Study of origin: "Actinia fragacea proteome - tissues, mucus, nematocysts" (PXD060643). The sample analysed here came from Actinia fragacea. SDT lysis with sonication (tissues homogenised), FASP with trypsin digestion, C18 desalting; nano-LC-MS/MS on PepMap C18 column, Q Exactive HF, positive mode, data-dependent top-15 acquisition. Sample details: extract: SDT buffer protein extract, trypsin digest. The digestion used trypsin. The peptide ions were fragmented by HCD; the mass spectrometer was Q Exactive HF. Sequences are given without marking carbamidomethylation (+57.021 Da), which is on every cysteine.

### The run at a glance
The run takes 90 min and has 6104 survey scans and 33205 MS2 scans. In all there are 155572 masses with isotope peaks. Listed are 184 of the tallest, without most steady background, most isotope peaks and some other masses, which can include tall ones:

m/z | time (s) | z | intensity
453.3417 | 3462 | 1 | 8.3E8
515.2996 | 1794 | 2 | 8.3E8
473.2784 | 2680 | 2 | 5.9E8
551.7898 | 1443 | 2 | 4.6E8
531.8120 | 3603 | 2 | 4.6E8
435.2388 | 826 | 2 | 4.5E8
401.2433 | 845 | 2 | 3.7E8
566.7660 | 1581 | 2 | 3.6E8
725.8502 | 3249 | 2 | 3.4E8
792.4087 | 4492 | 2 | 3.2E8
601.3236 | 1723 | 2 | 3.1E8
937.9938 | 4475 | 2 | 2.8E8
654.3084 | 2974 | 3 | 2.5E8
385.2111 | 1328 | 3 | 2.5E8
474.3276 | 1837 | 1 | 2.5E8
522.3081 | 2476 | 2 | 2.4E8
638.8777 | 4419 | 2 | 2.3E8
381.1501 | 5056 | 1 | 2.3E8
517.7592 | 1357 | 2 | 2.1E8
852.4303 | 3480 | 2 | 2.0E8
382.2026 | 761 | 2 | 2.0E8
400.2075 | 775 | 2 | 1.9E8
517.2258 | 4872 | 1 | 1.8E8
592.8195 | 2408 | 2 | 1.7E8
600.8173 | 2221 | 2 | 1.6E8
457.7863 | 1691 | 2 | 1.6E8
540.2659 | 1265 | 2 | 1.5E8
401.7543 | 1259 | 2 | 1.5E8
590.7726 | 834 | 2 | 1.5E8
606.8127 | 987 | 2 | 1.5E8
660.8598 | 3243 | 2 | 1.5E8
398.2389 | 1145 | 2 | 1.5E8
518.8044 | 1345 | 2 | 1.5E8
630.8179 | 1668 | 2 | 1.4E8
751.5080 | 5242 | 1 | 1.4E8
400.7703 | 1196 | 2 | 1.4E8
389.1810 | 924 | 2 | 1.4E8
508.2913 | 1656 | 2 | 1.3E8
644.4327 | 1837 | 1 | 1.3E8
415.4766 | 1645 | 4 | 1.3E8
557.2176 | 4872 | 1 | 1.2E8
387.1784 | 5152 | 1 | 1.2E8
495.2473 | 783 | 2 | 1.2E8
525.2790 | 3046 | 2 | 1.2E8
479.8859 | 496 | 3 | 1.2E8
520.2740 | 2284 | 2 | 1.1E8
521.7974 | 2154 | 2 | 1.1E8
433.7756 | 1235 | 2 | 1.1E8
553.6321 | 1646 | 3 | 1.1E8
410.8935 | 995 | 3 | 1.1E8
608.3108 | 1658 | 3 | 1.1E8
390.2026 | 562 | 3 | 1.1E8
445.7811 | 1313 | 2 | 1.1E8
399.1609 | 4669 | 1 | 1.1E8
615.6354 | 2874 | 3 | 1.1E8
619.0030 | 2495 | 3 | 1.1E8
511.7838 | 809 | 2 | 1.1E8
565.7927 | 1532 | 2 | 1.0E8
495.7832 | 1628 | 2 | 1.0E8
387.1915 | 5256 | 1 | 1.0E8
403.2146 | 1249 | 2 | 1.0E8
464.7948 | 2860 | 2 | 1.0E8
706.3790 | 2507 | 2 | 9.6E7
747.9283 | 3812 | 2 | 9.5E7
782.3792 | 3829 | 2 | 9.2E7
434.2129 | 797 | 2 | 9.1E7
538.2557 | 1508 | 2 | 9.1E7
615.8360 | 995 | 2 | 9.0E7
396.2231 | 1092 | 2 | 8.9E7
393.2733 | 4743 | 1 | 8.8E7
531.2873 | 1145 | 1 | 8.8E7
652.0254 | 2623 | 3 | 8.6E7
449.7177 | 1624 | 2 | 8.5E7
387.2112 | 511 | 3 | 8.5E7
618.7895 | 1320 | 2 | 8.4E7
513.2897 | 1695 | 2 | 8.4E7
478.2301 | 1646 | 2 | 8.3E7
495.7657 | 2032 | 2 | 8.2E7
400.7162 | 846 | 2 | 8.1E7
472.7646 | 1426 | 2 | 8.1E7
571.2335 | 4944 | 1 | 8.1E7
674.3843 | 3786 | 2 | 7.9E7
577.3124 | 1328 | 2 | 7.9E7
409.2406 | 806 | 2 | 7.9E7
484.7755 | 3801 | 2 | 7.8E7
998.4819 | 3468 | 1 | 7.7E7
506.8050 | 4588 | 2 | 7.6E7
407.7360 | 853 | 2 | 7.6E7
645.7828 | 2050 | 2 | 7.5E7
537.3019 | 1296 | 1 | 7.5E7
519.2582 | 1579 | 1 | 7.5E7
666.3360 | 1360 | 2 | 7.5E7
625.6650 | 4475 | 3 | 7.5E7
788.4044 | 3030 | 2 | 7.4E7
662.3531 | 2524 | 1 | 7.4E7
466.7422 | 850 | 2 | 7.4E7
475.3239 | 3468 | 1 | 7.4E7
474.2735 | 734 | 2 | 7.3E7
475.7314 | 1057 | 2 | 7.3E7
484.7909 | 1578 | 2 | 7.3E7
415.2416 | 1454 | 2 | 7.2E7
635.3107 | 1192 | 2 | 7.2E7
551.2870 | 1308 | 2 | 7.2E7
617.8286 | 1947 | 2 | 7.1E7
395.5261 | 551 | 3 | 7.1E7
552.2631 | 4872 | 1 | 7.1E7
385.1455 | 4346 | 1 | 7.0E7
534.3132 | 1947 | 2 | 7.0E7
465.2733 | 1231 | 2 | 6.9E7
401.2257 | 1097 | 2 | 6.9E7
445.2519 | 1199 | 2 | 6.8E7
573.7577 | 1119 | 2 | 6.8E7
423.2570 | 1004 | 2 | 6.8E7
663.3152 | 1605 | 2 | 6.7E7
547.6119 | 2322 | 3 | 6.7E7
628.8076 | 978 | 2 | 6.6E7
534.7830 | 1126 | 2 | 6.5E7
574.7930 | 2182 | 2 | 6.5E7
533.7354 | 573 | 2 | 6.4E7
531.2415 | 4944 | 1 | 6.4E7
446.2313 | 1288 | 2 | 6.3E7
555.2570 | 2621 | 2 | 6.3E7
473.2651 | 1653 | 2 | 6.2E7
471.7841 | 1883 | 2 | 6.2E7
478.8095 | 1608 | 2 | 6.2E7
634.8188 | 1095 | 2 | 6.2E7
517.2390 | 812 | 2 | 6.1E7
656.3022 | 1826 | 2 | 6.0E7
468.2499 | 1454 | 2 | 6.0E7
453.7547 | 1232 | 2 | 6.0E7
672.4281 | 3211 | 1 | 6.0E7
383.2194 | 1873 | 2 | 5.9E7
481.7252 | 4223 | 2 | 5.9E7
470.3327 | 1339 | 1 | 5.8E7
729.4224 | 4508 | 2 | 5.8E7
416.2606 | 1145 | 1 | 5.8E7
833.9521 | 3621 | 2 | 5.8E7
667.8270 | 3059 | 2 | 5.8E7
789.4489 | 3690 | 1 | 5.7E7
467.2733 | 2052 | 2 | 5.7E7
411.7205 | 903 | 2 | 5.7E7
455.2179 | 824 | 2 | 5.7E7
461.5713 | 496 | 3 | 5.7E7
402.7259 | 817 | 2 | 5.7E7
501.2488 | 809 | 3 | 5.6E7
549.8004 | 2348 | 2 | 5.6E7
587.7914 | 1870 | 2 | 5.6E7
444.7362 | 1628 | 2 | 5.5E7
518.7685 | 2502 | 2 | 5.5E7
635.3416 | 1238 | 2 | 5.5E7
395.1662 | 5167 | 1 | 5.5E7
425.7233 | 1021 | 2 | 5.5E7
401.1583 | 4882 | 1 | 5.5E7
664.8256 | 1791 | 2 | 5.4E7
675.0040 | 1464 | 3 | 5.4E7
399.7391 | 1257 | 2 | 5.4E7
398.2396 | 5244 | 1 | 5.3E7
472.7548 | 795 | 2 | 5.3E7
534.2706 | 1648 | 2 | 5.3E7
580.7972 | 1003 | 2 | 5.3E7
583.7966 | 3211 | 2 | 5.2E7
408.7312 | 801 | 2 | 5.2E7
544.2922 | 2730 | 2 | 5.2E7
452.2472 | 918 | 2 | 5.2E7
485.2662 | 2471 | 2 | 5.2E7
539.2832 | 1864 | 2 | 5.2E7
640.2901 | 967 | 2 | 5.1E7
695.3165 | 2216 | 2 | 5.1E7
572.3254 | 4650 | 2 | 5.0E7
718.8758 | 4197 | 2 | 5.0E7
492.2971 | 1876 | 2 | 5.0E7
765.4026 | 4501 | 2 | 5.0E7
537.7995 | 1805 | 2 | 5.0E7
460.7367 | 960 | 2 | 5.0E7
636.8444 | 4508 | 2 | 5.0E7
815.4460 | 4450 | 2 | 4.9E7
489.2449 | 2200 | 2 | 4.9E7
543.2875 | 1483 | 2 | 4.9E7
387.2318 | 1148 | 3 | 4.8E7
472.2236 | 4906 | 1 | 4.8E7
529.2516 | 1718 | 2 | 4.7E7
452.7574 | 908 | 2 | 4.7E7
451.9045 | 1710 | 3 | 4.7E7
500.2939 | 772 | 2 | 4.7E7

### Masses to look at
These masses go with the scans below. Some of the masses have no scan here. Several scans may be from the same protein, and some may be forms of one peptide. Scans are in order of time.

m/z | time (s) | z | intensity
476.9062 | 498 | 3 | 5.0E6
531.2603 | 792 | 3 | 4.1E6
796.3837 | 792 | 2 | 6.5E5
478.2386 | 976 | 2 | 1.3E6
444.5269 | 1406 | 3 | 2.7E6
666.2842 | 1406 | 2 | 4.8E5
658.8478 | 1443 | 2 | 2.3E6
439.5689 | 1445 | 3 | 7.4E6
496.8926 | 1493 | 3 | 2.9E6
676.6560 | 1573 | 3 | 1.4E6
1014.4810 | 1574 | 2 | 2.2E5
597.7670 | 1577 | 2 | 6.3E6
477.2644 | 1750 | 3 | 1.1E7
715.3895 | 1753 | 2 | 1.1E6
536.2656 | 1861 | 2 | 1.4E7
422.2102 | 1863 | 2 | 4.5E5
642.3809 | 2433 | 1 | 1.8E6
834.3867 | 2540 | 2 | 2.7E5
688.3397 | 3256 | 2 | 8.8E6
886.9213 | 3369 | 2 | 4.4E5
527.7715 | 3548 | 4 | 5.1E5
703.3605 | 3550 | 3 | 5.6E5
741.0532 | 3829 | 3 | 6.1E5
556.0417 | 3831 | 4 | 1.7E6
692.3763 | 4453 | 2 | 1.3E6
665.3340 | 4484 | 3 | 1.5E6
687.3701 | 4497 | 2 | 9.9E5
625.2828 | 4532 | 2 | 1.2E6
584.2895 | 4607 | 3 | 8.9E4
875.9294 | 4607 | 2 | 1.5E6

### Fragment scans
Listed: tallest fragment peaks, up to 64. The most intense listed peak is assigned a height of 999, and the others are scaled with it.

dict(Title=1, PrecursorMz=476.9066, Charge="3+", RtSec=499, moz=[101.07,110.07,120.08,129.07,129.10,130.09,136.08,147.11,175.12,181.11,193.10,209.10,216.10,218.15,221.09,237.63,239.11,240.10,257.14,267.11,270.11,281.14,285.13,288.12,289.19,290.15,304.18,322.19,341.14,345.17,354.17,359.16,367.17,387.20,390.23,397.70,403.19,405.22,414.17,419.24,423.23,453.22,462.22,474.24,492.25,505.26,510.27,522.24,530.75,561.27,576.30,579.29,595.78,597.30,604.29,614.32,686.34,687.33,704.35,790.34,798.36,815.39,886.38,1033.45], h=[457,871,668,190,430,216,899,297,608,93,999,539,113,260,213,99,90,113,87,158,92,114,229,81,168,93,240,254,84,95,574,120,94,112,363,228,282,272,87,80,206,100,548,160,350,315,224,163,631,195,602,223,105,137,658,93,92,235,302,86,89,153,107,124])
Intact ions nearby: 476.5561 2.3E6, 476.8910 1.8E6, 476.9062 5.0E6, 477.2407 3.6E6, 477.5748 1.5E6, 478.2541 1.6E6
Peak assignments:
immonium Q: 101.07
immonium H: 110.07
y1-H2O: 129.10
y1-NH3: 130.09
y1: 147.11
a2: 181.11
b2: 209.10
int(SQ): 216.10
y2: 218.15
int(ADT-H2O): 270.11
int(ADT): 288.12
y3: 289.19
b6-H2O²⁺: 290.15
b3-H2O: 304.18
b3: 322.19
int(ADTA): 359.16
y4: 390.23
b4-H2O: 405.22
b4: 423.23
b5-H2O: 492.25
y5: 505.26
b5: 510.27
y6: 576.30
b6-H2O: 579.29
b6: 597.30
y7-H2O: 686.34
y7-NH3: 687.33
y7: 704.35
y8-NH3: 815.39
Best hit: HALTSSQQADTAAK - 0.99
Source protein: Alpha-actinin-1-like (LOC116297027, A0A6P8HXB0, Actinia tenebrosa)

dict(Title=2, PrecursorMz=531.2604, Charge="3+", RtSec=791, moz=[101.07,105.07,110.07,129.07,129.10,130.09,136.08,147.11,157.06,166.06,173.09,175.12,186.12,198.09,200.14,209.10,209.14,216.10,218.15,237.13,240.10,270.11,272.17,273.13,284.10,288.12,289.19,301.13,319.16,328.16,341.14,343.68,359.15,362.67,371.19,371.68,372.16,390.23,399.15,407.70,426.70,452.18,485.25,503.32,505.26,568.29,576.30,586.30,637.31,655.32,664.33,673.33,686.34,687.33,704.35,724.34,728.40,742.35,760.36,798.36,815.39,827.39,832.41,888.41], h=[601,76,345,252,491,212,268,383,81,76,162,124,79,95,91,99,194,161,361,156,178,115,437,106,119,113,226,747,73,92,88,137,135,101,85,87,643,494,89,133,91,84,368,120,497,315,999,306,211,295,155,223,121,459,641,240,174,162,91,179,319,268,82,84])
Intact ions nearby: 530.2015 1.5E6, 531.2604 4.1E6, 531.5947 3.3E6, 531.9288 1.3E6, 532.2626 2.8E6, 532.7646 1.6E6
Against scan 1, the neutral mass is about 163.06 Da heavier. Shared peaks include scan 1's y1, y2, y3, y4, y5, y6 and y7. Moved by the same mass: that scan's b2 to 372.16 (b3 here), b3 to 485.25 (b4 here), b4 to 586.30 (b5 here), b5 to 673.33 (b6 here), b6 to 760.36 (b7 here).
Peak assignments:
immonium Q: 101.07
immonium H: 110.07
y1-H2O: 129.10
y1-NH3: 130.09
immonium Y: 136.08
y1: 147.11
int(TA): 173.09
int(SQ-H2O): 198.09
y2-H2O: 200.14
int(HA): 209.10
int(SQ): 216.10
y2: 218.15
int(ADT-H2O): 270.11
a2: 273.13
int(ADT): 288.12
y3: 289.19
b2: 301.13
b6-H2O²⁺: 328.16
y7-H2O²⁺: 343.68
int(ADTA): 359.15
b7-H2O²⁺: 371.68
b3: 372.16
y4: 390.23
y8-H2O²⁺: 407.70
b4: 485.25
y5: 505.26
b5-H2O: 568.29
y6: 576.30
b5: 586.30
b6-H2O: 655.32
b6: 673.33
y7-H2O: 686.34
y7-NH3: 687.33
y7: 704.35
b7-H2O: 742.35
b7: 760.36
y8-NH3: 815.39
y8: 832.41
b8: 888.41
Best hit: YHALTSSQQADTAAK - 0.99
Source protein: Alpha-actinin-1-like (LOC116297027, A0A6P8HXB0, Actinia tenebrosa)

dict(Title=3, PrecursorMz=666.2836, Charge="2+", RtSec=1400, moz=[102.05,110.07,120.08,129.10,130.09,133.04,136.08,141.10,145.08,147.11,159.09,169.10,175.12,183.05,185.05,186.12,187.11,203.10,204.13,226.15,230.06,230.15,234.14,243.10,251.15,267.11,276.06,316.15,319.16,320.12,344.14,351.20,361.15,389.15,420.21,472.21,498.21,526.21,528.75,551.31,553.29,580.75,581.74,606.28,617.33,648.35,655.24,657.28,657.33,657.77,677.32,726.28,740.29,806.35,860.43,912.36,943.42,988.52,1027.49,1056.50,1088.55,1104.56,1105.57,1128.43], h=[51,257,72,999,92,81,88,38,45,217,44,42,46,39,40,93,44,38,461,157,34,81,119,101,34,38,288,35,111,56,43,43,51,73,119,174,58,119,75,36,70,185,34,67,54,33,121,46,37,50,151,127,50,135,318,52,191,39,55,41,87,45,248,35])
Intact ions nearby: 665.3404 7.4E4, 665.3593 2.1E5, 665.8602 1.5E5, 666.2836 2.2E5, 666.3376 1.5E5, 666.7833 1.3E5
Peak assignments:
immonium E: 102.05
immonium H: 110.07
y1-H2O: 129.10
y1-NH3: 130.09
a1: 133.04
y1: 147.11
immonium W: 159.09
y2-H2O: 186.12
y2-NH3: 187.11
y2: 204.13
int(IH): 251.15
int(HE): 267.11
b2: 276.06
y3: 319.16
a3: 361.15
b3: 389.15
y4: 420.21
y8²⁺: 472.21
a4: 498.21
b4: 526.21
y9²⁺: 528.75
y5: 606.28
b5: 655.24
prec-H2O²⁺: 657.28
prec-NH3²⁺: 657.77
y6: 677.32
b6: 726.28
y7: 806.35
b7: 912.36
y8: 943.42
y9: 1056.50
b9: 1128.43
Best hit: CDIHEAWTDGK - 0.99
Source protein: Alpha-actinin-1-like (LOC116297027, A0A6P8HXB0, Actinia tenebrosa)

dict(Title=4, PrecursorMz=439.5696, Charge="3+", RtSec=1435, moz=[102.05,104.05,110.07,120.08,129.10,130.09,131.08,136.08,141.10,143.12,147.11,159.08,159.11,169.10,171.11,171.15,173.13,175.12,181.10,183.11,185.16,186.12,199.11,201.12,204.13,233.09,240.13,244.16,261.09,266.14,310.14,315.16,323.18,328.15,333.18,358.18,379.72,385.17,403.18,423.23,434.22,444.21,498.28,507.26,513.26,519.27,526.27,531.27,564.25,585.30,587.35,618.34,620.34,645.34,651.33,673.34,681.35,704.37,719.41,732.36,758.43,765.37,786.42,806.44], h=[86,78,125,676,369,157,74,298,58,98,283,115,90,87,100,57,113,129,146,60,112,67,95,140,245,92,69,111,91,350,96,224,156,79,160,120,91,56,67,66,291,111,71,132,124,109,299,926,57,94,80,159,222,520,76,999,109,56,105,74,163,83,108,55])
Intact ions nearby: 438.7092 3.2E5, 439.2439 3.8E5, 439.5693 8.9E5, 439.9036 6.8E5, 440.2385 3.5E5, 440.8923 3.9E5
Peak assignments:
immonium E: 102.05
immonium F: 120.08
y1-H2O: 129.10
y1-NH3: 130.09
int(PA-CO): 141.10
y1: 147.11
int(PA): 169.10
int(PT-CO): 171.11
int(PT-H2O): 181.10
y2-H2O: 186.12
int(PT): 199.11
y2: 204.13
y5²⁺: 266.14
int(PTE-H2O): 310.14
y3-H2O: 315.16
int(PTE): 328.15
y3: 333.18
b3: 358.18
int(PTEG): 385.17
y4: 434.22
a5: 498.28
y5-H2O: 513.26
b5: 526.27
y5: 531.27
a6: 645.34
b6: 673.34
a7: 758.43
b7: 786.42
Best hit: SNRPAFLPTEGK - 0.99
Source protein: Alpha-actinin-1-like (LOC116297027, A0A6P8HXB0, Actinia tenebrosa)

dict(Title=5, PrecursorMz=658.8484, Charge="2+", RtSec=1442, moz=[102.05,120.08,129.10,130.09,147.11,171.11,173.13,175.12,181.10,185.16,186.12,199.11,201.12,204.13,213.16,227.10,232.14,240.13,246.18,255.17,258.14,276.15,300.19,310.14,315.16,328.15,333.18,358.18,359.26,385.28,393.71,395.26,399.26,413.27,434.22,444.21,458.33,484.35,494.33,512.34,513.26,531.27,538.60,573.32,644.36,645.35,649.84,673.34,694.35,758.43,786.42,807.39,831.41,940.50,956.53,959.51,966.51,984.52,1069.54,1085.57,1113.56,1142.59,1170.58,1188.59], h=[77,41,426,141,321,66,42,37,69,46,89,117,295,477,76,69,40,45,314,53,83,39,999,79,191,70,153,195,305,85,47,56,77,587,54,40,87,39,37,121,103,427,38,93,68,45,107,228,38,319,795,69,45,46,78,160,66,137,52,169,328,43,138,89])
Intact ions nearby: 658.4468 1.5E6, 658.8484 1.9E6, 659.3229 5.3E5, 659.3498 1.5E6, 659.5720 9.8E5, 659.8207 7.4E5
The same neutral mass as scan 4, in a different charge state and at about the same time. The peaks in common include that scan's b3, b6, b7, y1, y2, y3, y4 and y5.
Peak assignments:
immonium E: 102.05
immonium F: 120.08
y1-H2O: 129.10
y1-NH3: 130.09
y1: 147.11
int(PT-CO): 171.11
int(PT-H2O): 181.10
y2-H2O: 186.12
int(PT): 199.11
y2: 204.13
int(PTE-H2O): 310.14
y3-H2O: 315.16
int(PTE): 328.15
y3: 333.18
b3: 358.18
b7²⁺: 393.71
y4: 434.22
y5-H2O: 513.26
y5: 531.27
y6: 644.36
prec-H2O²⁺: 649.84
b6: 673.34
a7: 758.43
b7: 786.42
a9: 956.53
y9: 959.51
b9-H2O: 966.51
b9: 984.52
a10: 1085.57
b10: 1113.56
a11: 1142.59
b11: 1170.58
Best hit: SNRPAFLPTEGK - 0.99
Source protein: Alpha-actinin-1-like (LOC116297027, A0A6P8HXB0, Actinia tenebrosa)

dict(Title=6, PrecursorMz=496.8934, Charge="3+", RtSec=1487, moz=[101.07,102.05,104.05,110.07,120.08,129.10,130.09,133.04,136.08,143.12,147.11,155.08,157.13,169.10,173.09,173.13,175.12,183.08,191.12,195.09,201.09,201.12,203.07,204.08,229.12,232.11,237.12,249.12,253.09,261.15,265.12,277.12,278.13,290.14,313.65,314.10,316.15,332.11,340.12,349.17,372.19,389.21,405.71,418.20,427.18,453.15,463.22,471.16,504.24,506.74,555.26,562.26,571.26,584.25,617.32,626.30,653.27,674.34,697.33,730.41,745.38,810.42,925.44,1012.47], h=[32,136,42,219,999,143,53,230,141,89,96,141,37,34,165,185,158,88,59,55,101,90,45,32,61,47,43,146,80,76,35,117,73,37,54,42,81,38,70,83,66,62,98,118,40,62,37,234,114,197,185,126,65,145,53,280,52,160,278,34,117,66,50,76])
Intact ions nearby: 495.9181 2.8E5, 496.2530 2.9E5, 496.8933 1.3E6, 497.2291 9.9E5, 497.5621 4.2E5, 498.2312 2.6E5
Peak assignments:
immonium Q: 101.07
a1: 102.05
immonium H: 110.07
immonium F: 120.08
a2: 173.09
y1: 175.12
b2-H2O: 183.08
b2: 201.09
int(DL-CO): 201.12
int(SD): 203.07
int(DL): 229.12
int(FE-CO): 249.12
int(FE): 277.12
y4²⁺: 278.13
y2: 290.14
y5²⁺: 313.65
int(ESD-H2O): 314.10
int(SDL): 316.15
int(ESD): 332.11
y6²⁺: 349.17
y7²⁺: 405.71
y3: 418.20
y8²⁺: 463.22
y9²⁺: 506.74
y4: 555.26
y10-H2O²⁺: 562.26
y10²⁺: 571.26
y5: 626.30
y6: 697.33
y7: 810.42
y8: 925.44
y9: 1012.47
Best hit: EAFESDLAAHQDR - 0.99
Source protein: Alpha-actinin-1-like (LOC116297027, A0A6P8HXB0, Actinia tenebrosa)

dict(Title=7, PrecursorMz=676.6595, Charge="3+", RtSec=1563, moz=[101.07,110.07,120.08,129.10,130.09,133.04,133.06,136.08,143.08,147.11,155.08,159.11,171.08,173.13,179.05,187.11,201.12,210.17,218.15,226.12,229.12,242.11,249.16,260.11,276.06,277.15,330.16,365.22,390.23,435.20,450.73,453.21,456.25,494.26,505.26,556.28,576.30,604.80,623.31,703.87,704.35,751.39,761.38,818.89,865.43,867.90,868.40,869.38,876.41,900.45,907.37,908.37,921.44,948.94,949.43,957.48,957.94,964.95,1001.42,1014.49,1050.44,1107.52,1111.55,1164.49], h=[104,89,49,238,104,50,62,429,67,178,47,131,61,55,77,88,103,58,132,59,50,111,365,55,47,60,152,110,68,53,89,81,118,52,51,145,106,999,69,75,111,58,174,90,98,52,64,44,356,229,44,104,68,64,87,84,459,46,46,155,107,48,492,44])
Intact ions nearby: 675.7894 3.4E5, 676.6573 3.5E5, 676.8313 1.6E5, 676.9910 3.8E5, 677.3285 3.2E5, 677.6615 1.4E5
Against scan 2, this peptide measures about 436.20 Da heavier. The peaks in common include scan 2's y1, y2, y4, y5, y6 and y7. Moved by the same mass: that scan's b4 to 921.44 (b8 here).
Peak assignments:
immonium Q: 101.07
immonium H: 110.07
y1-H2O: 129.10
y1-NH3: 130.09
immonium Y: 136.08
y1: 147.11
a2: 159.11
b2: 187.11
y2-NH3: 201.12
y2: 218.15
y4: 390.23
y5: 505.26
y6: 576.30
y7: 704.35
b8: 921.44
y18²⁺: 964.95
y11: 1107.52
Best hit: VSSYYHALTSSQQADTAAK - 0.99
Source protein: Alpha-actinin-1-like (LOC116297027, A0A6P8HXB0, Actinia tenebrosa)

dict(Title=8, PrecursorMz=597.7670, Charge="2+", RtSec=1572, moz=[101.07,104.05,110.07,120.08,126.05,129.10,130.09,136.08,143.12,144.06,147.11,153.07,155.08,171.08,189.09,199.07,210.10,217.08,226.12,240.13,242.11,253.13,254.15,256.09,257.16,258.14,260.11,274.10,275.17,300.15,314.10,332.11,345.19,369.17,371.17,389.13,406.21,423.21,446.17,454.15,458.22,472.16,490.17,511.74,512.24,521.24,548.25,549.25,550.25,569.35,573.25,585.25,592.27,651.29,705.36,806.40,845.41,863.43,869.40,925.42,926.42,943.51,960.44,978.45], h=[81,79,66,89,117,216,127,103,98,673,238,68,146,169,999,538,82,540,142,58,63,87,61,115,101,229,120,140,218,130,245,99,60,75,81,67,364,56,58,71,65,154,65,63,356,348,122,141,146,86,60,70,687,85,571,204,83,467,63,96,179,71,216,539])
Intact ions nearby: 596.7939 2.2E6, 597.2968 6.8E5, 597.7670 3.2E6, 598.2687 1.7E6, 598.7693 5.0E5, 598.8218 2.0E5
Peak assignments: none made
Best hit: no peptide assigned

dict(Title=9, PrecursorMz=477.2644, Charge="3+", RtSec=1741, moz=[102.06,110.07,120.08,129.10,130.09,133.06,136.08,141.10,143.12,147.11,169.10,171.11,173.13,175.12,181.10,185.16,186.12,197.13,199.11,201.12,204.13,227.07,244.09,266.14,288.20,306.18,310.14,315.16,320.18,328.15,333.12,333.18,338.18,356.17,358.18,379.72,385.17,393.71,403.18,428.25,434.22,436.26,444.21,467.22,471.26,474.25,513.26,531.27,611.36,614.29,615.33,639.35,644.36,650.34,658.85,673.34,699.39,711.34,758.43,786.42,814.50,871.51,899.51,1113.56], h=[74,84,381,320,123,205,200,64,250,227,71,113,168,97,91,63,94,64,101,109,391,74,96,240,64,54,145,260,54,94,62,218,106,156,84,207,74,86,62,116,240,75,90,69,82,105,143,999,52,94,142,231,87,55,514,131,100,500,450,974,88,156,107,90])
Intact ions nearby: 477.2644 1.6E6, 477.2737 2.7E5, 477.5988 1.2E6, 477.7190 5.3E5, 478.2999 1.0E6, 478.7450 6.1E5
Against scan 4, this peptide measures about 113.08 Da heavier. Shared peaks include that scan's y1, y2, y3, y4, y5 and y5²⁺. Moved by the same mass: scan 4's b3 to 471.26 (b4 here), b5 to 639.35 (b6 here), b6 to 786.42 (b7 here), b7 to 899.51 (b8 here).
Peak assignments:
immonium E: 102.06
immonium F: 120.08
y1-H2O: 129.10
y1-NH3: 130.09
int(PA-CO): 141.10
y1: 147.11
int(PA): 169.10
int(PT-CO): 171.11
a2: 173.13
int(PT-H2O): 181.10
y2-H2O: 186.12
int(PT): 199.11
b2: 201.12
y2: 204.13
y5²⁺: 266.14
int(PTE-H2O): 310.14
b3: 315.16
b6²⁺: 320.18
int(PTE): 328.15
y3: 333.18
int(SNR): 358.18
int(PTEG): 385.17
b7²⁺: 393.71
y4: 434.22
b4: 471.26
y5-H2O: 513.26
y5: 531.27
a6: 611.36
y11²⁺: 615.33
b6: 639.35
y6: 644.36
y12²⁺: 658.85
a7: 758.43
b7: 786.42
a8: 871.51
b8: 899.51
Best hit: LSNRPAFLPTEGK - 0.99
Source protein: Alpha-actinin-1-like (LOC116297027, A0A6P8HXB0, Actinia tenebrosa)

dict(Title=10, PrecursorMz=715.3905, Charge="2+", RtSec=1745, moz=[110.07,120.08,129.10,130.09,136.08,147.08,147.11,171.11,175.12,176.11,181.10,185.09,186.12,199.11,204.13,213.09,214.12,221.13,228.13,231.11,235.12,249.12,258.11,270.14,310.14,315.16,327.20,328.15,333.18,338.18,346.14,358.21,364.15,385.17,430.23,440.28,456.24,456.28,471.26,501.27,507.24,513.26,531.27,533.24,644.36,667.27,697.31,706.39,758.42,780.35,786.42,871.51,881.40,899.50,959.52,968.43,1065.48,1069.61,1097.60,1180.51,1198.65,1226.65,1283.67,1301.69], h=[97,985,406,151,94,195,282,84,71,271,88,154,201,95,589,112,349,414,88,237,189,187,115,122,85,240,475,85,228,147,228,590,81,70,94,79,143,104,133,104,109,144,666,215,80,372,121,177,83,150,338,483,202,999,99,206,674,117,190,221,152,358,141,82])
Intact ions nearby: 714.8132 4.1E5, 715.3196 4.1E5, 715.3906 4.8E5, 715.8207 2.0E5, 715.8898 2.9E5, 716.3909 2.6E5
The same neutral mass as scan 9, in a different charge state and at about the same time. Recurring here: scan 9's b4, b7, b8, y1, y2, y3, y5 and y6.
Peak assignments:
immonium F: 120.08
y1-H2O: 129.10
y1-NH3: 130.09
y1: 147.11
y2-H2O: 186.12
y2: 204.13
int(PTE-H2O): 310.14
b3: 315.16
int(PTE): 328.15
y3: 333.18
int(PTEG): 385.17
b4: 471.26
y5-H2O: 513.26
y5: 531.27
y6: 644.36
prec-H2O²⁺: 706.39
a7: 758.42
b7: 786.42
a8: 871.51
b8: 899.50
y9: 959.52
a10: 1069.61
b10: 1097.60
a11: 1198.65
b11: 1226.65
b12: 1283.67
Best hit: LSNRPAFLPTEGK - 0.99
Source protein: Alpha-actinin-1-like (LOC116297027, A0A6P8HXB0, Actinia tenebrosa)

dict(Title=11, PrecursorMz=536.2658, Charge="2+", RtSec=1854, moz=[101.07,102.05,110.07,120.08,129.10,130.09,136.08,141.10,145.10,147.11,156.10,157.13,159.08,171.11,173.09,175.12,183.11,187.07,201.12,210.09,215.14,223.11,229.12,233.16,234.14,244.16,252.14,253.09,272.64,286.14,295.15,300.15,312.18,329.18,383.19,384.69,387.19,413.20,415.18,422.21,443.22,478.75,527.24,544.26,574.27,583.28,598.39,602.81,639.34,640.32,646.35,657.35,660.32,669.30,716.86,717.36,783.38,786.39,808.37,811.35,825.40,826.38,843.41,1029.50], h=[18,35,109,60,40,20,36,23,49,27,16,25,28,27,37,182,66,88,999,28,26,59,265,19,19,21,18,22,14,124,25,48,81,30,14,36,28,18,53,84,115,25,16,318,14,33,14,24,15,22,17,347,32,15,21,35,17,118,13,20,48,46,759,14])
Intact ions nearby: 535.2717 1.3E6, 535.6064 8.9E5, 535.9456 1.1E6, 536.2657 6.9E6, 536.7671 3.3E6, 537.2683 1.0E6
Peak assignments:
immonium E: 102.05
immonium H: 110.07
int(GE-CO): 159.08
int(LG): 171.11
y1: 175.12
int(GE): 187.07
a2: 201.12
int(LT): 215.14
b2: 229.12
y4²⁺: 272.64
b3: 286.14
y2-NH3: 295.15
int(LGE): 300.15
y2: 312.18
y5²⁺: 329.18
y6-H2O²⁺: 384.69
a4: 387.19
y7-H2O²⁺: 413.20
b4: 415.18
y7²⁺: 422.21
y3: 443.22
y8²⁺: 478.75
y4-NH3: 527.24
y4: 544.26
y5-H2O: 639.34
y5-NH3: 640.32
y5: 657.35
y6: 786.39
y7-H2O: 825.40
y7-NH3: 826.38
y7: 843.41
Best hit: DLGELTMHR - 0.99
Source protein: Alpha-actinin-1-like (LOC116297027, A0A6P8HXB0, Actinia tenebrosa)

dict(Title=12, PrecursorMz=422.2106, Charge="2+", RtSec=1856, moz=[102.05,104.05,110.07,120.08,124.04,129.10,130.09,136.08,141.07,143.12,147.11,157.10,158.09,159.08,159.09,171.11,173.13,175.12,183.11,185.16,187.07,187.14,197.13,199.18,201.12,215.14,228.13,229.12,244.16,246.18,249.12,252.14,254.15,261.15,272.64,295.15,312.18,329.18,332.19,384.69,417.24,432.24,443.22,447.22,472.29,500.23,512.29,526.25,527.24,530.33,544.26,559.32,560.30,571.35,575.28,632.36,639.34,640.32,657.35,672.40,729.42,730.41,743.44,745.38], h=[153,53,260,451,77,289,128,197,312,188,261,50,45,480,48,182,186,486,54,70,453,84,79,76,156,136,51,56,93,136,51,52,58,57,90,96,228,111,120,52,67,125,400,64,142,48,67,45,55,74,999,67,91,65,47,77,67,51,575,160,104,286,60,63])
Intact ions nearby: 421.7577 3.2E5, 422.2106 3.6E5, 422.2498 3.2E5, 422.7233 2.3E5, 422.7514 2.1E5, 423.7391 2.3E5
Relative to scan 11, this peptide measures about 228.11 Da lighter. The two peak together, so the shorter may have broken off the longer in the ion source. Recurring here: scan 11's y1, y2, y3, y4, y4²⁺, y5 and y5²⁺. Moved by the same mass: scan 11's b4 to 187.07 (b2 here).
Peak assignments:
immonium E: 102.05
immonium M: 104.05
immonium H: 110.07
y1-NH3: 158.09
a2: 159.08
y1: 175.12
b2: 187.07
int(LT-CO): 187.14
int(LT-H2O): 197.13
int(LT): 215.14
y4²⁺: 272.64
y2-NH3: 295.15
y2: 312.18
y5²⁺: 329.18
y6-H2O²⁺: 384.69
y3: 443.22
y4-H2O: 526.25
y4-NH3: 527.24
y4: 544.26
y5-H2O: 639.34
y5-NH3: 640.32
y5: 657.35
Best hit: GELTMHR - 0.99
Source protein: Alpha-actinin-1-like (LOC116297027, A0A6P8HXB0, Actinia tenebrosa)

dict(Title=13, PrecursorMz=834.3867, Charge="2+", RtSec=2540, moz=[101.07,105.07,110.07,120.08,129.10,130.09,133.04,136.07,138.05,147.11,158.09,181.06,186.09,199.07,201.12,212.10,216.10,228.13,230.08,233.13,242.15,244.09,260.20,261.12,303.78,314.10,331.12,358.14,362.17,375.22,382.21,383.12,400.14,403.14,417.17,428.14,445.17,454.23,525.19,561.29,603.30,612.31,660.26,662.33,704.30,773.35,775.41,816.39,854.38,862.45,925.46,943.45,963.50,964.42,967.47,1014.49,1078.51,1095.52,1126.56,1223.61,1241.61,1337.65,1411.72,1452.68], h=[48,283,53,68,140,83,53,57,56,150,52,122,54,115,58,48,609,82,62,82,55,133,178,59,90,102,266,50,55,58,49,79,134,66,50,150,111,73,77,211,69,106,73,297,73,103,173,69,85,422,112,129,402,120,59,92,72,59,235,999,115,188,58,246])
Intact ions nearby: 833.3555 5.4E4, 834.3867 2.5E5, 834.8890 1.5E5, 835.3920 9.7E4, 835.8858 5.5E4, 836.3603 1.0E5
Peak assignments:
immonium Q: 101.07
y1-H2O: 129.10
y1-NH3: 130.09
immonium Y: 136.07
y1: 147.11
b2-NH3: 199.07
int(SL): 201.12
int(NP): 212.10
b2: 216.10
int(DN): 230.08
int(PY-CO): 233.13
int(QD): 244.09
y2: 260.20
int(PY): 261.12
b3-NH3: 314.10
b3: 331.12
int(QDN): 358.14
int(PYT): 362.17
y3: 375.22
int(TGED): 403.14
a4: 417.17
b4-NH3: 428.14
b4: 445.17
b5-NH3: 525.19
y5: 561.29
y11-H2O²⁺: 603.30
y11²⁺: 612.31
y6: 662.33
y7: 775.41
y8: 862.45
y9: 963.50
y10: 1126.56
y11: 1223.61
y12: 1337.65
y13: 1452.68
Best hit: SQDNPYTSLTGEDIK - 0.99
Source protein: Alpha-actinin-1-like (LOC116297027, A0A6P8HXB0, Actinia tenebrosa)

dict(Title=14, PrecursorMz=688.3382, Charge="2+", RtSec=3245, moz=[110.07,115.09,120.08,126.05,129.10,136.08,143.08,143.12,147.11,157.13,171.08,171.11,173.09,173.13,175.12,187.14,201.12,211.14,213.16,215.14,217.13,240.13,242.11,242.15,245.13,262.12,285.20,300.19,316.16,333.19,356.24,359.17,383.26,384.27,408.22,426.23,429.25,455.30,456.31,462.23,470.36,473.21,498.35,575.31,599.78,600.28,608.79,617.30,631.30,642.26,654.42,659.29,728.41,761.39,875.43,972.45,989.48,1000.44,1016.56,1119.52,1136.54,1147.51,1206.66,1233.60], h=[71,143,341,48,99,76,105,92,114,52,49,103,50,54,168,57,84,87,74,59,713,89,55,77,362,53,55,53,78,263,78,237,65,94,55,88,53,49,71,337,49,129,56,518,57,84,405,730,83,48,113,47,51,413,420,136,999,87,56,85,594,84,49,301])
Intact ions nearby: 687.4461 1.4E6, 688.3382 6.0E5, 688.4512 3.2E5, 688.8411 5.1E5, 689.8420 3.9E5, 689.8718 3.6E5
Peak assignments:
a2: 115.09
immonium F: 120.08
b2: 143.08
y1: 175.12
int(PF-CO): 217.13
b3: 240.13
int(PF): 245.13
int(FN): 262.12
int(APF): 316.16
y3: 333.19
int(PFN): 359.17
y4: 462.23
int(PFNN): 473.21
y5: 575.31
y10-NH3²⁺: 608.79
y10²⁺: 617.30
int(PFNNW): 659.29
y6: 761.39
y7: 875.43
y8-NH3: 972.45
y8: 989.48
y9-NH3: 1119.52
y9: 1136.54
y10: 1233.60
Best hit: AAPFNNWLESAR - 0.99
Source protein: Alpha-actinin-1-like (LOC116297027, A0A6P8HXB0, Actinia tenebrosa)

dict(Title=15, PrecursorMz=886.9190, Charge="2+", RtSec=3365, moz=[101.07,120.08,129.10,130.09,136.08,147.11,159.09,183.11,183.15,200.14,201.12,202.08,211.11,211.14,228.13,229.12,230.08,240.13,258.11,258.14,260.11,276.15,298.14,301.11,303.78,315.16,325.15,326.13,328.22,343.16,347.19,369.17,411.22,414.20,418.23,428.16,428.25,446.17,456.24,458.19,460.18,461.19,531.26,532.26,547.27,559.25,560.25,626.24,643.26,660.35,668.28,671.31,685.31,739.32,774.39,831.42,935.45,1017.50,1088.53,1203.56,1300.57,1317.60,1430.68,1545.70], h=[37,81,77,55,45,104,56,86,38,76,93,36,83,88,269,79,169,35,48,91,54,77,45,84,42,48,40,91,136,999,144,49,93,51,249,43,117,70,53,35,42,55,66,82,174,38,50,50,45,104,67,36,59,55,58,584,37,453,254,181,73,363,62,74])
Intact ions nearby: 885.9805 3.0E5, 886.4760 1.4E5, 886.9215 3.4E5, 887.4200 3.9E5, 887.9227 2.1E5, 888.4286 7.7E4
Peak assignments:
y1-H2O: 129.10
y1-NH3: 130.09
y1: 147.11
immonium W: 159.09
a2: 200.14
int(DI-CO): 201.12
int(ND-CO): 202.08
b2-NH3: 211.11
b2: 228.13
int(DI): 229.12
int(ND): 230.08
y2-H2O: 258.14
y2: 276.15
int(NDA): 301.11
a3: 315.16
b3-H2O: 325.15
b3-NH3: 326.13
b3: 343.16
y3: 347.19
int(INDA): 414.20
y4: 418.23
a4: 428.25
b4: 456.24
int(DIND): 458.19
y5: 547.27
y6: 660.35
b6-NH3: 668.28
b6: 685.31
b7-NH3: 739.32
y7: 774.39
y8: 831.42
y9: 1017.50
y10: 1088.53
y11: 1203.56
y12-NH3: 1300.57
y12: 1317.60
y13: 1430.68
y14: 1545.70
Best hit: INDINDAWGNLEAAEK - 0.99
Source protein: Alpha-actinin-1-like (LOC116297027, A0A6P8HXB0, Actinia tenebrosa)

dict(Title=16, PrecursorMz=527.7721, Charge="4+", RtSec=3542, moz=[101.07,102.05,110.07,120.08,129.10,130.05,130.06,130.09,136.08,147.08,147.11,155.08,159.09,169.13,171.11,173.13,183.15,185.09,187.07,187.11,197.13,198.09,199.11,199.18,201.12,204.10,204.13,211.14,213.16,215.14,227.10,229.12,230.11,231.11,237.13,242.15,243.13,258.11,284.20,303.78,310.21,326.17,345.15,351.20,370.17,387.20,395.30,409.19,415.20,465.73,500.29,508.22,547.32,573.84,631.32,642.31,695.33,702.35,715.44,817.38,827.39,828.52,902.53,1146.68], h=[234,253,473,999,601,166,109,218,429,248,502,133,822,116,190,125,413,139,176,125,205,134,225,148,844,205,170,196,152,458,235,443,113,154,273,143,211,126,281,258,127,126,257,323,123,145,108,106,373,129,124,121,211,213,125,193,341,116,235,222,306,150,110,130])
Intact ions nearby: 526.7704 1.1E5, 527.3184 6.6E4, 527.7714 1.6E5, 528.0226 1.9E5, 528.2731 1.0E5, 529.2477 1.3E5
Peak assignments:
immonium Q: 101.07
immonium E: 102.05
immonium H: 110.07
immonium F: 120.08
y1-H2O: 129.10
y1-NH3: 130.09
y1: 147.11
b2: 237.13
y7²⁺: 409.19
y8²⁺: 465.73
y5: 631.32
y11-NH3²⁺: 642.31
b6: 695.33
y6: 702.35
y7: 817.38
y14-H2O²⁺: 827.39
Best hit: VHTVEEIQELLDAHEAFK - 0.90
Source protein: Alpha-actinin-1-like (LOC116297027, A0A6P8HXB0, Actinia tenebrosa)

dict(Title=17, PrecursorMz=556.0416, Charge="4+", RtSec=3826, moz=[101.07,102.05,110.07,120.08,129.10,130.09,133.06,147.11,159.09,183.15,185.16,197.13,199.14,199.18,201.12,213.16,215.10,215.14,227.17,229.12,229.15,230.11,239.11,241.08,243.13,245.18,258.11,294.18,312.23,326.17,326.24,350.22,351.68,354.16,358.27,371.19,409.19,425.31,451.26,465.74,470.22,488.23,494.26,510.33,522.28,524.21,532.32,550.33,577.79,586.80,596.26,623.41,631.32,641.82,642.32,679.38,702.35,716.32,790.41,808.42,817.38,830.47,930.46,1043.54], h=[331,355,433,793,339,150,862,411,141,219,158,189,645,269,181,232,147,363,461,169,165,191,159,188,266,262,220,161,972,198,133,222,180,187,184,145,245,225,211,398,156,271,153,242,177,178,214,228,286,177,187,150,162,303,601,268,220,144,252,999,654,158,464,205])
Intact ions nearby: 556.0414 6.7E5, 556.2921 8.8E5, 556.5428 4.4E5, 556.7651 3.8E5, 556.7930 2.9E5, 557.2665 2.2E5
Compared with scan 16, this peptide measures about 113.08 Da heavier. Shared peaks include scan 16's y1, y5, y6, y7, y7²⁺ and y8²⁺. Shifted by that mass: that scan's b2 to 350.22 (b3 here), b6 to 808.42 (b7 here).
Peak assignments:
immonium Q: 101.07
immonium E: 102.05
immonium H: 110.07
immonium F: 120.08
y1-H2O: 129.10
y1-NH3: 130.09
y1: 147.11
a2: 185.16
int(LL-CO): 199.18
int(TV): 201.12
b2: 213.16
int(EI-CO): 215.14
int(LL): 227.17
int(VE): 229.12
int(QE-CO): 230.11
int(HT): 239.11
int(EI): 243.13
int(QE): 258.11
y2: 294.18
b3: 350.22
y6²⁺: 351.68
int(EIQ): 371.19
y7²⁺: 409.19
b4: 451.26
y8²⁺: 465.74
y4: 494.26
y9²⁺: 522.28
b5-H2O: 532.32
b5: 550.33
y10-H2O²⁺: 577.79
y10²⁺: 586.80
y5: 631.32
y11-H2O²⁺: 641.82
y11-NH3²⁺: 642.32
b6: 679.38
y6: 702.35
b7-H2O: 790.41
b7: 808.42
y7: 817.38
y8: 930.46
y9: 1043.54
Best hit: IVHTVEEIQELLDAHEAFK - 0.99
Source protein: Alpha-actinin-1-like (LOC116297027, A0A6P8HXB0, Actinia tenebrosa)

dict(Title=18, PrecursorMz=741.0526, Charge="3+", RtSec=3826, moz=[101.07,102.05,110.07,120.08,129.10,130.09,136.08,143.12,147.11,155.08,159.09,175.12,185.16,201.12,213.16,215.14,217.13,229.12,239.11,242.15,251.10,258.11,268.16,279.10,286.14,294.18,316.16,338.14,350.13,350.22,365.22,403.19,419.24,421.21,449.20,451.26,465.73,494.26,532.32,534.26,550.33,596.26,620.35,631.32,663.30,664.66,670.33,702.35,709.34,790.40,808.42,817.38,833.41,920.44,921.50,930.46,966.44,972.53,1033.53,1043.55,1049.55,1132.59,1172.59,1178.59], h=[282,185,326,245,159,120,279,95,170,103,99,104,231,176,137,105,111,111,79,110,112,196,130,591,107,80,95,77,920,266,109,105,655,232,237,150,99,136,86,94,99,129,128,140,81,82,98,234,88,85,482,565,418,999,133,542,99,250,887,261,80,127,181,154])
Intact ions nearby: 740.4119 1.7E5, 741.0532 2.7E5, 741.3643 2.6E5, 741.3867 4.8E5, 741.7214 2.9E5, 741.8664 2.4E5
The same neutral mass as scan 17, at another charge and at about the same time. Shared peaks include scan 17's y2, y4, y5, y6, y7, y8, y8²⁺ and y9.
Peak assignments:
immonium Q: 101.07
immonium E: 102.05
immonium H: 110.07
immonium F: 120.08
y1-H2O: 129.10
y1-NH3: 130.09
y1: 147.11
a2: 185.16
b2: 213.16
b4-H2O²⁺: 217.13
y2: 294.18
y5²⁺: 316.16
int(AHE): 338.14
b3: 350.22
y3: 365.22
b4: 451.26
y8²⁺: 465.73
y4: 494.26
b5-H2O: 532.32
b5: 550.33
y5: 631.32
y17³⁺: 670.33
y6: 702.35
b7-H2O: 790.40
b7: 808.42
y7: 817.38
b8: 921.50
y8: 930.46
y9: 1043.55
b9: 1049.55
y10: 1172.59
b10: 1178.59
Best hit: IVHTVEEIQELLDAHEAFK - 0.99
Source protein: Alpha-actinin-1-like (LOC116297027, A0A6P8HXB0, Actinia tenebrosa)

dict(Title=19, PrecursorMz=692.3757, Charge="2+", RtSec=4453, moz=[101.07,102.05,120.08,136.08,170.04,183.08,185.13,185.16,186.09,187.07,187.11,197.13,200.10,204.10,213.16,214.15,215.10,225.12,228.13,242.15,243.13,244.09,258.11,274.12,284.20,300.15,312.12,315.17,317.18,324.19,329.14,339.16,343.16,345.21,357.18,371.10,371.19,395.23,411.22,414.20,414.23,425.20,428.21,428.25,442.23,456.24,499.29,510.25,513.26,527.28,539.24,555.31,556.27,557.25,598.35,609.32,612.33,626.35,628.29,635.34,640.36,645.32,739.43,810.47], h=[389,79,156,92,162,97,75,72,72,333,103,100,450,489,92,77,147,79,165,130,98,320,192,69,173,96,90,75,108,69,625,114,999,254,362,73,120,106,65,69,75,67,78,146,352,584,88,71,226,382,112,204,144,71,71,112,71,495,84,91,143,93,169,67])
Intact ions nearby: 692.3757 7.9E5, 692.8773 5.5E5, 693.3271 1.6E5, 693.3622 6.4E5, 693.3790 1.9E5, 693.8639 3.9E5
Peak assignments:
immonium Q: 101.07
immonium E: 102.05
y2-H2O: 186.09
y2-NH3: 187.07
a2: 187.11
y2: 204.10
b2: 215.10
int(IVA): 284.20
y3-NH3: 300.15
a3: 315.17
y3: 317.18
int(AQE): 329.14
b3: 343.16
int(DQI): 357.18
int(QEL): 371.19
y4-H2O: 428.21
a4: 428.25
int(IAQE): 442.23
b4: 456.24
b5: 555.31
y5-H2O: 556.27
y5-NH3: 557.25
a6: 598.35
b6-NH3: 609.32
b6: 626.35
y6-NH3: 628.29
y6: 645.32
b7: 739.43
b8: 810.47
Best hit: VDQIVAIAQELNA - 0.99
Source protein: Alpha-actinin-1-like (LOC116297027, A0A6P8HXB0, Actinia tenebrosa)

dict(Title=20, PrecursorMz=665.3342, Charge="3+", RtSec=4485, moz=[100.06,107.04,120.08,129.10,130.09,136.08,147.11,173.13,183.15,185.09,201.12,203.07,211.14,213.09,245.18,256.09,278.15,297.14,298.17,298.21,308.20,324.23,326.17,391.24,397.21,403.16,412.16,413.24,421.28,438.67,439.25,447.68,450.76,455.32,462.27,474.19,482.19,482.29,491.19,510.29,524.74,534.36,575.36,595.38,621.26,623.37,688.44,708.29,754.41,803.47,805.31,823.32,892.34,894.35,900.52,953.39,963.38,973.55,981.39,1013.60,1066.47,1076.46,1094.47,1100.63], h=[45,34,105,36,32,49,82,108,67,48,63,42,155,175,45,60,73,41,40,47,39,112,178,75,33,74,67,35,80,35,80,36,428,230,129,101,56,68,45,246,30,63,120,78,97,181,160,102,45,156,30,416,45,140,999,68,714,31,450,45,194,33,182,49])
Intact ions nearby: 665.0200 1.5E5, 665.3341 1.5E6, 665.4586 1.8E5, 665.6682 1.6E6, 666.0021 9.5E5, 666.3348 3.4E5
Peak assignments:
immonium F: 120.08
y1-H2O: 129.10
y1-NH3: 130.09
y1: 147.11
int(SL-CO): 173.13
int(LP-CO): 183.15
int(PD-CO): 185.09
int(SL): 201.12
int(SD): 203.07
int(LP): 211.14
int(PD): 213.09
y2: 278.15
int(SLP): 298.17
int(ILA): 298.21
int(LPD): 326.17
y3: 391.24
b7-H2O²⁺: 403.16
b7²⁺: 412.16
int(DILA): 413.24
b8-H2O²⁺: 438.67
int(LPDI): 439.25
b8²⁺: 447.68
y8²⁺: 450.76
y4: 462.27
b4: 474.19
b9-H2O²⁺: 482.19
b9²⁺: 491.19
int(PDILA): 510.29
y5: 575.36
b5: 621.26
int(PDILAL): 623.37
y6: 688.44
b6: 708.29
y7: 803.47
b7-H2O: 805.31
b7: 823.32
b8: 894.35
y8: 900.52
a9: 953.39
b9-H2O: 963.38
b9: 981.39
y9: 1013.60
a10: 1066.47
b10-H2O: 1076.46
b10: 1094.47
y10: 1100.63
Best hit: SRDDFSDASLPDILALMK - 0.99
Source protein: Alpha-actinin-1-like (LOC116297027, A0A6P8HXB0, Actinia tenebrosa)

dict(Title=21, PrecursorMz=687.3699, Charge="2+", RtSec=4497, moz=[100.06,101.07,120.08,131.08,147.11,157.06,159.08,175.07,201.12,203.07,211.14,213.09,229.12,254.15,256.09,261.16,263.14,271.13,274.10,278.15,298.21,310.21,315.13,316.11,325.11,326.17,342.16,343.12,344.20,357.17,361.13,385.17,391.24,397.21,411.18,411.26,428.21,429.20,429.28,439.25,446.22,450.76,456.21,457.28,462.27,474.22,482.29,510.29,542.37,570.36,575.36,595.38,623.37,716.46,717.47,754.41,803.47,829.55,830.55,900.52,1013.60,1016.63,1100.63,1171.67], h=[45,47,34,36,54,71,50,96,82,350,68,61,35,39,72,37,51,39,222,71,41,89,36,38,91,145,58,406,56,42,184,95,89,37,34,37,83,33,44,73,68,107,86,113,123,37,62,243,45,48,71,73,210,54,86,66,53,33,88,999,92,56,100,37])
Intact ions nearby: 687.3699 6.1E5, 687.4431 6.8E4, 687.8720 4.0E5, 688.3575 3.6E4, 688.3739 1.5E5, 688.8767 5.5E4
Compared with scan 20, the neutral mass is about 620.26 Da lighter. Recurring here: scan 20's y3, y4, y5, y7, y8, y8²⁺, y9 and y10. Moved by the same mass: that scan's b7 to 203.07 (b2 here), b8 to 274.10 (b3 here), b9 to 361.13 (b4 here), b10 to 474.22 (b5 here).
Peak assignments:
int(AS-CO): 131.08
y1: 147.11
int(AS): 159.08
a2: 175.07
int(SL): 201.12
b2: 203.07
int(LP): 211.14
int(PD): 213.09
int(DI): 229.12
b3-H2O: 256.09
b3: 274.10
y2: 278.15
int(ILA): 298.21
int(LPD): 326.17
b4-H2O: 343.12
b4: 361.13
y3: 391.24
int(LPDI): 439.25
a5: 446.22
y8²⁺: 450.76
b5-H2O: 456.21
y4: 462.27
b5: 474.22
int(PDILA): 510.29
y5: 575.36
int(PDILAL): 623.37
y7: 803.47
y8: 900.52
y9: 1013.60
y10: 1100.63
y11: 1171.67
Best hit: SDASLPDILALMK - 0.99
Source protein: Alpha-actinin-1-like (LOC116297027, A0A6P8HXB0, Actinia tenebrosa)

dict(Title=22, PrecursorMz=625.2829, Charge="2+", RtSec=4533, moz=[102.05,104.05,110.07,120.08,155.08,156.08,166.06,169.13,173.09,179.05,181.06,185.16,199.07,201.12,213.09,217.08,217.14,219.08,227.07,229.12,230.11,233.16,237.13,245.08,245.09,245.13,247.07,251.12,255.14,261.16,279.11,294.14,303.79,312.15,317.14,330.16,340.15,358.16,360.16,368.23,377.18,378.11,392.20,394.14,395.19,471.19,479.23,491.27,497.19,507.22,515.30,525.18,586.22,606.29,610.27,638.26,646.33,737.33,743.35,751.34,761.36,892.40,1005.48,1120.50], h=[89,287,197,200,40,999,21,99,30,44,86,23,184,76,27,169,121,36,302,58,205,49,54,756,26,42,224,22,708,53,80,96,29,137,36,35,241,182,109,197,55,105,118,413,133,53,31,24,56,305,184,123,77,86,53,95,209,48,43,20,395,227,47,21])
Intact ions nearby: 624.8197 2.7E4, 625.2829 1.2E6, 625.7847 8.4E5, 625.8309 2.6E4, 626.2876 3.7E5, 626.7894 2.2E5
Peak assignments:
a1: 102.05
immonium M: 104.05
immonium H: 110.07
immonium F: 120.08
y1: 156.08
int(DL-CO): 201.12
a2: 217.08
int(LM-CO): 217.14
int(MD-CO): 219.08
b2-H2O: 227.07
int(DL): 229.12
int(FI-CO): 233.16
y2-H2O: 237.13
b2: 245.08
int(LM): 245.13
int(MD): 247.07
int(MF-CO): 251.12
y2: 255.14
int(FI): 261.16
int(MF): 279.11
a3: 330.16
b3-H2O: 340.15
b3: 358.16
int(DLM): 360.16
y3: 368.23
int(MDM): 378.11
int(MFI): 392.20
int(DMF): 394.14
b4-H2O: 471.19
int(MFIV): 491.27
int(DMFI): 507.22
y4: 515.30
int(MDMF): 525.18
b5-H2O: 586.22
y5: 646.33
y6-H2O: 743.35
y6: 761.36
y7: 892.40
y8: 1005.48
y9: 1120.50
Best hit: EDLMDMFIVH - 0.99
Source protein: Alpha-actinin-1-like (LOC116297027, A0A6P8HXB0, Actinia tenebrosa)

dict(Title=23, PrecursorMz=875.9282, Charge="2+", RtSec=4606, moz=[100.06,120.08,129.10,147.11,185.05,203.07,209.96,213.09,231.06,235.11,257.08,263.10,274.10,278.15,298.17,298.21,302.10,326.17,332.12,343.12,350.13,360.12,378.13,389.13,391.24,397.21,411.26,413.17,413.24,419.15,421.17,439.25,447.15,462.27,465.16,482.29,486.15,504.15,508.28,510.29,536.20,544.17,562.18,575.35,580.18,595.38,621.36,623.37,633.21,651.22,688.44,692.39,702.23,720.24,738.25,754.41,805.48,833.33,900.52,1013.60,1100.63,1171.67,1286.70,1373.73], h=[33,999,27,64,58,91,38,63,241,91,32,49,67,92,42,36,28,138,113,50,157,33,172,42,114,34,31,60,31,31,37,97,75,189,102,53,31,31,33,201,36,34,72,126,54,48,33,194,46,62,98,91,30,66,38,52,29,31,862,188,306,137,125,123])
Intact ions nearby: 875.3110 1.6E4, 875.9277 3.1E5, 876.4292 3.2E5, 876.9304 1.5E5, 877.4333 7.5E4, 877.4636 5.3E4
Against scan 20, the neutral mass is about 243.14 Da lighter. The peaks in common include that scan's y2, y3, y4, y5, y6, y8, y9 and y10. Moved by the same mass: scan 20's b4 to 231.06 (b2 here), b5 to 378.13 (b3 here), b6 to 465.16 (b4 here), b7 to 580.18 (b5 here), b8 to 651.22 (b6 here).
Peak assignments:
immonium F: 120.08
y1-H2O: 129.10
y1: 147.11
a2: 203.07
int(PD): 213.09
b2: 231.06
int(FS): 235.11
int(DF): 263.10
int(SDA): 274.10
y2: 278.15
int(SLP): 298.17
int(ILA): 298.21
int(LPD): 326.17
a3: 350.13
b3-H2O: 360.12
b3: 378.13
y3: 391.24
int(DILA): 413.24
int(FSDA): 421.17
int(LPDI): 439.25
b4-H2O: 447.15
y4: 462.27
b4: 465.16
int(PDILA): 510.29
b5-H2O: 562.18
y5: 575.35
b5: 580.18
int(PDILAL): 623.37
b6-H2O: 633.21
b6: 651.22
y6: 688.44
b7-H2O: 720.24
b7: 738.25
b8-H2O: 833.33
y8: 900.52
y9: 1013.60
y10: 1100.63
y11: 1171.67
y12: 1286.70
y13: 1373.73
Best hit: DDFSDASLPDILALMK - 0.99
Source protein: Alpha-actinin-1-like (LOC116297027, A0A6P8HXB0, Actinia tenebrosa)

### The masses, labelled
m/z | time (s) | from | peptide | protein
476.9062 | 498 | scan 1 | HALTSSQQADTAAK | Alpha-actinin-1-like (A0A6P8HXB0)
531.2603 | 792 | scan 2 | YHALTSSQQADTAAK | Alpha-actinin-1-like (A0A6P8HXB0)
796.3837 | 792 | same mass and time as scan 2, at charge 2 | YHALTSSQQADTAAK | Alpha-actinin-1-like (A0A6P8HXB0)
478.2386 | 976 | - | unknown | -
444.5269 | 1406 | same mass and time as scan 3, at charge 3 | CDIHEAWTDGK | Alpha-actinin-1-like (A0A6P8HXB0)
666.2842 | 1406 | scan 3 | CDIHEAWTDGK | Alpha-actinin-1-like (A0A6P8HXB0)
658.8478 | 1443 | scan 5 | SNRPAFLPTEGK | Alpha-actinin-1-like (A0A6P8HXB0)
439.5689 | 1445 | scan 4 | SNRPAFLPTEGK | Alpha-actinin-1-like (A0A6P8HXB0)
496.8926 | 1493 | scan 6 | EAFESDLAAHQDR | Alpha-actinin-1-like (A0A6P8HXB0)
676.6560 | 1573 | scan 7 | VSSYYHALTSSQQADTAAK | Alpha-actinin-1-like (A0A6P8HXB0)
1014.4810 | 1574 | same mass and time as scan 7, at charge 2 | VSSYYHALTSSQQADTAAK | Alpha-actinin-1-like (A0A6P8HXB0)
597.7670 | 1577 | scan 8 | unknown | -
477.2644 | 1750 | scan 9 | LSNRPAFLPTEGK | Alpha-actinin-1-like (A0A6P8HXB0)
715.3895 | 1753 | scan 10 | LSNRPAFLPTEGK | Alpha-actinin-1-like (A0A6P8HXB0)
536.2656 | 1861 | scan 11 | DLGELTMHR | Alpha-actinin-1-like (A0A6P8HXB0)
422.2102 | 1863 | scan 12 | GELTMHR | Alpha-actinin-1-like (A0A6P8HXB0)
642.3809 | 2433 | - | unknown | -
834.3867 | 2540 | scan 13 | SQDNPYTSLTGEDIK | Alpha-actinin-1-like (A0A6P8HXB0)
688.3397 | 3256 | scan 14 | AAPFNNWLESAR | Alpha-actinin-1-like (A0A6P8HXB0)
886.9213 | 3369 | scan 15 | INDINDAWGNLEAAEK | Alpha-actinin-1-like (A0A6P8HXB0)
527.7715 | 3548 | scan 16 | VHTVEEIQELLDAHEAFK | Alpha-actinin-1-like (A0A6P8HXB0)
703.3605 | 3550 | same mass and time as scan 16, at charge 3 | VHTVEEIQELLDAHEAFK | Alpha-actinin-1-like (A0A6P8HXB0)
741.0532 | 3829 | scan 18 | IVHTVEEIQELLDAHEAFK | Alpha-actinin-1-like (A0A6P8HXB0)
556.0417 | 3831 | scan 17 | IVHTVEEIQELLDAHEAFK | Alpha-actinin-1-like (A0A6P8HXB0)
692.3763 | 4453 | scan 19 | VDQIVAIAQELNA | Alpha-actinin-1-like (A0A6P8HXB0)
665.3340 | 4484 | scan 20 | SRDDFSDASLPDILALMK | Alpha-actinin-1-like (A0A6P8HXB0)
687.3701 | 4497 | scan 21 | SDASLPDILALMK | Alpha-actinin-1-like (A0A6P8HXB0)
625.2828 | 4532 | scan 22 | EDLMDMFIVH | Alpha-actinin-1-like (A0A6P8HXB0)
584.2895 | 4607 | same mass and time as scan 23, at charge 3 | DDFSDASLPDILALMK | Alpha-actinin-1-like (A0A6P8HXB0)
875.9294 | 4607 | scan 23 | DDFSDASLPDILALMK | Alpha-actinin-1-like (A0A6P8HXB0)

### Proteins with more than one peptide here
- Scans 1, 2, 3, 4, 5, 6, 7, 9, 10, 11, 12, 13, 14, 15, 16, 17, 18, 19, 20, 21, 22 and 23: 19 peptides of Alpha-actinin-1-like (LOC116297027, A0A6P8HXB0, Actinia tenebrosa). These scans cover residues 237-255, 342-354, 356-371, 398-408, 413-430, 433-458, 480-488, 513-550 and 575-589 of its 880 residues.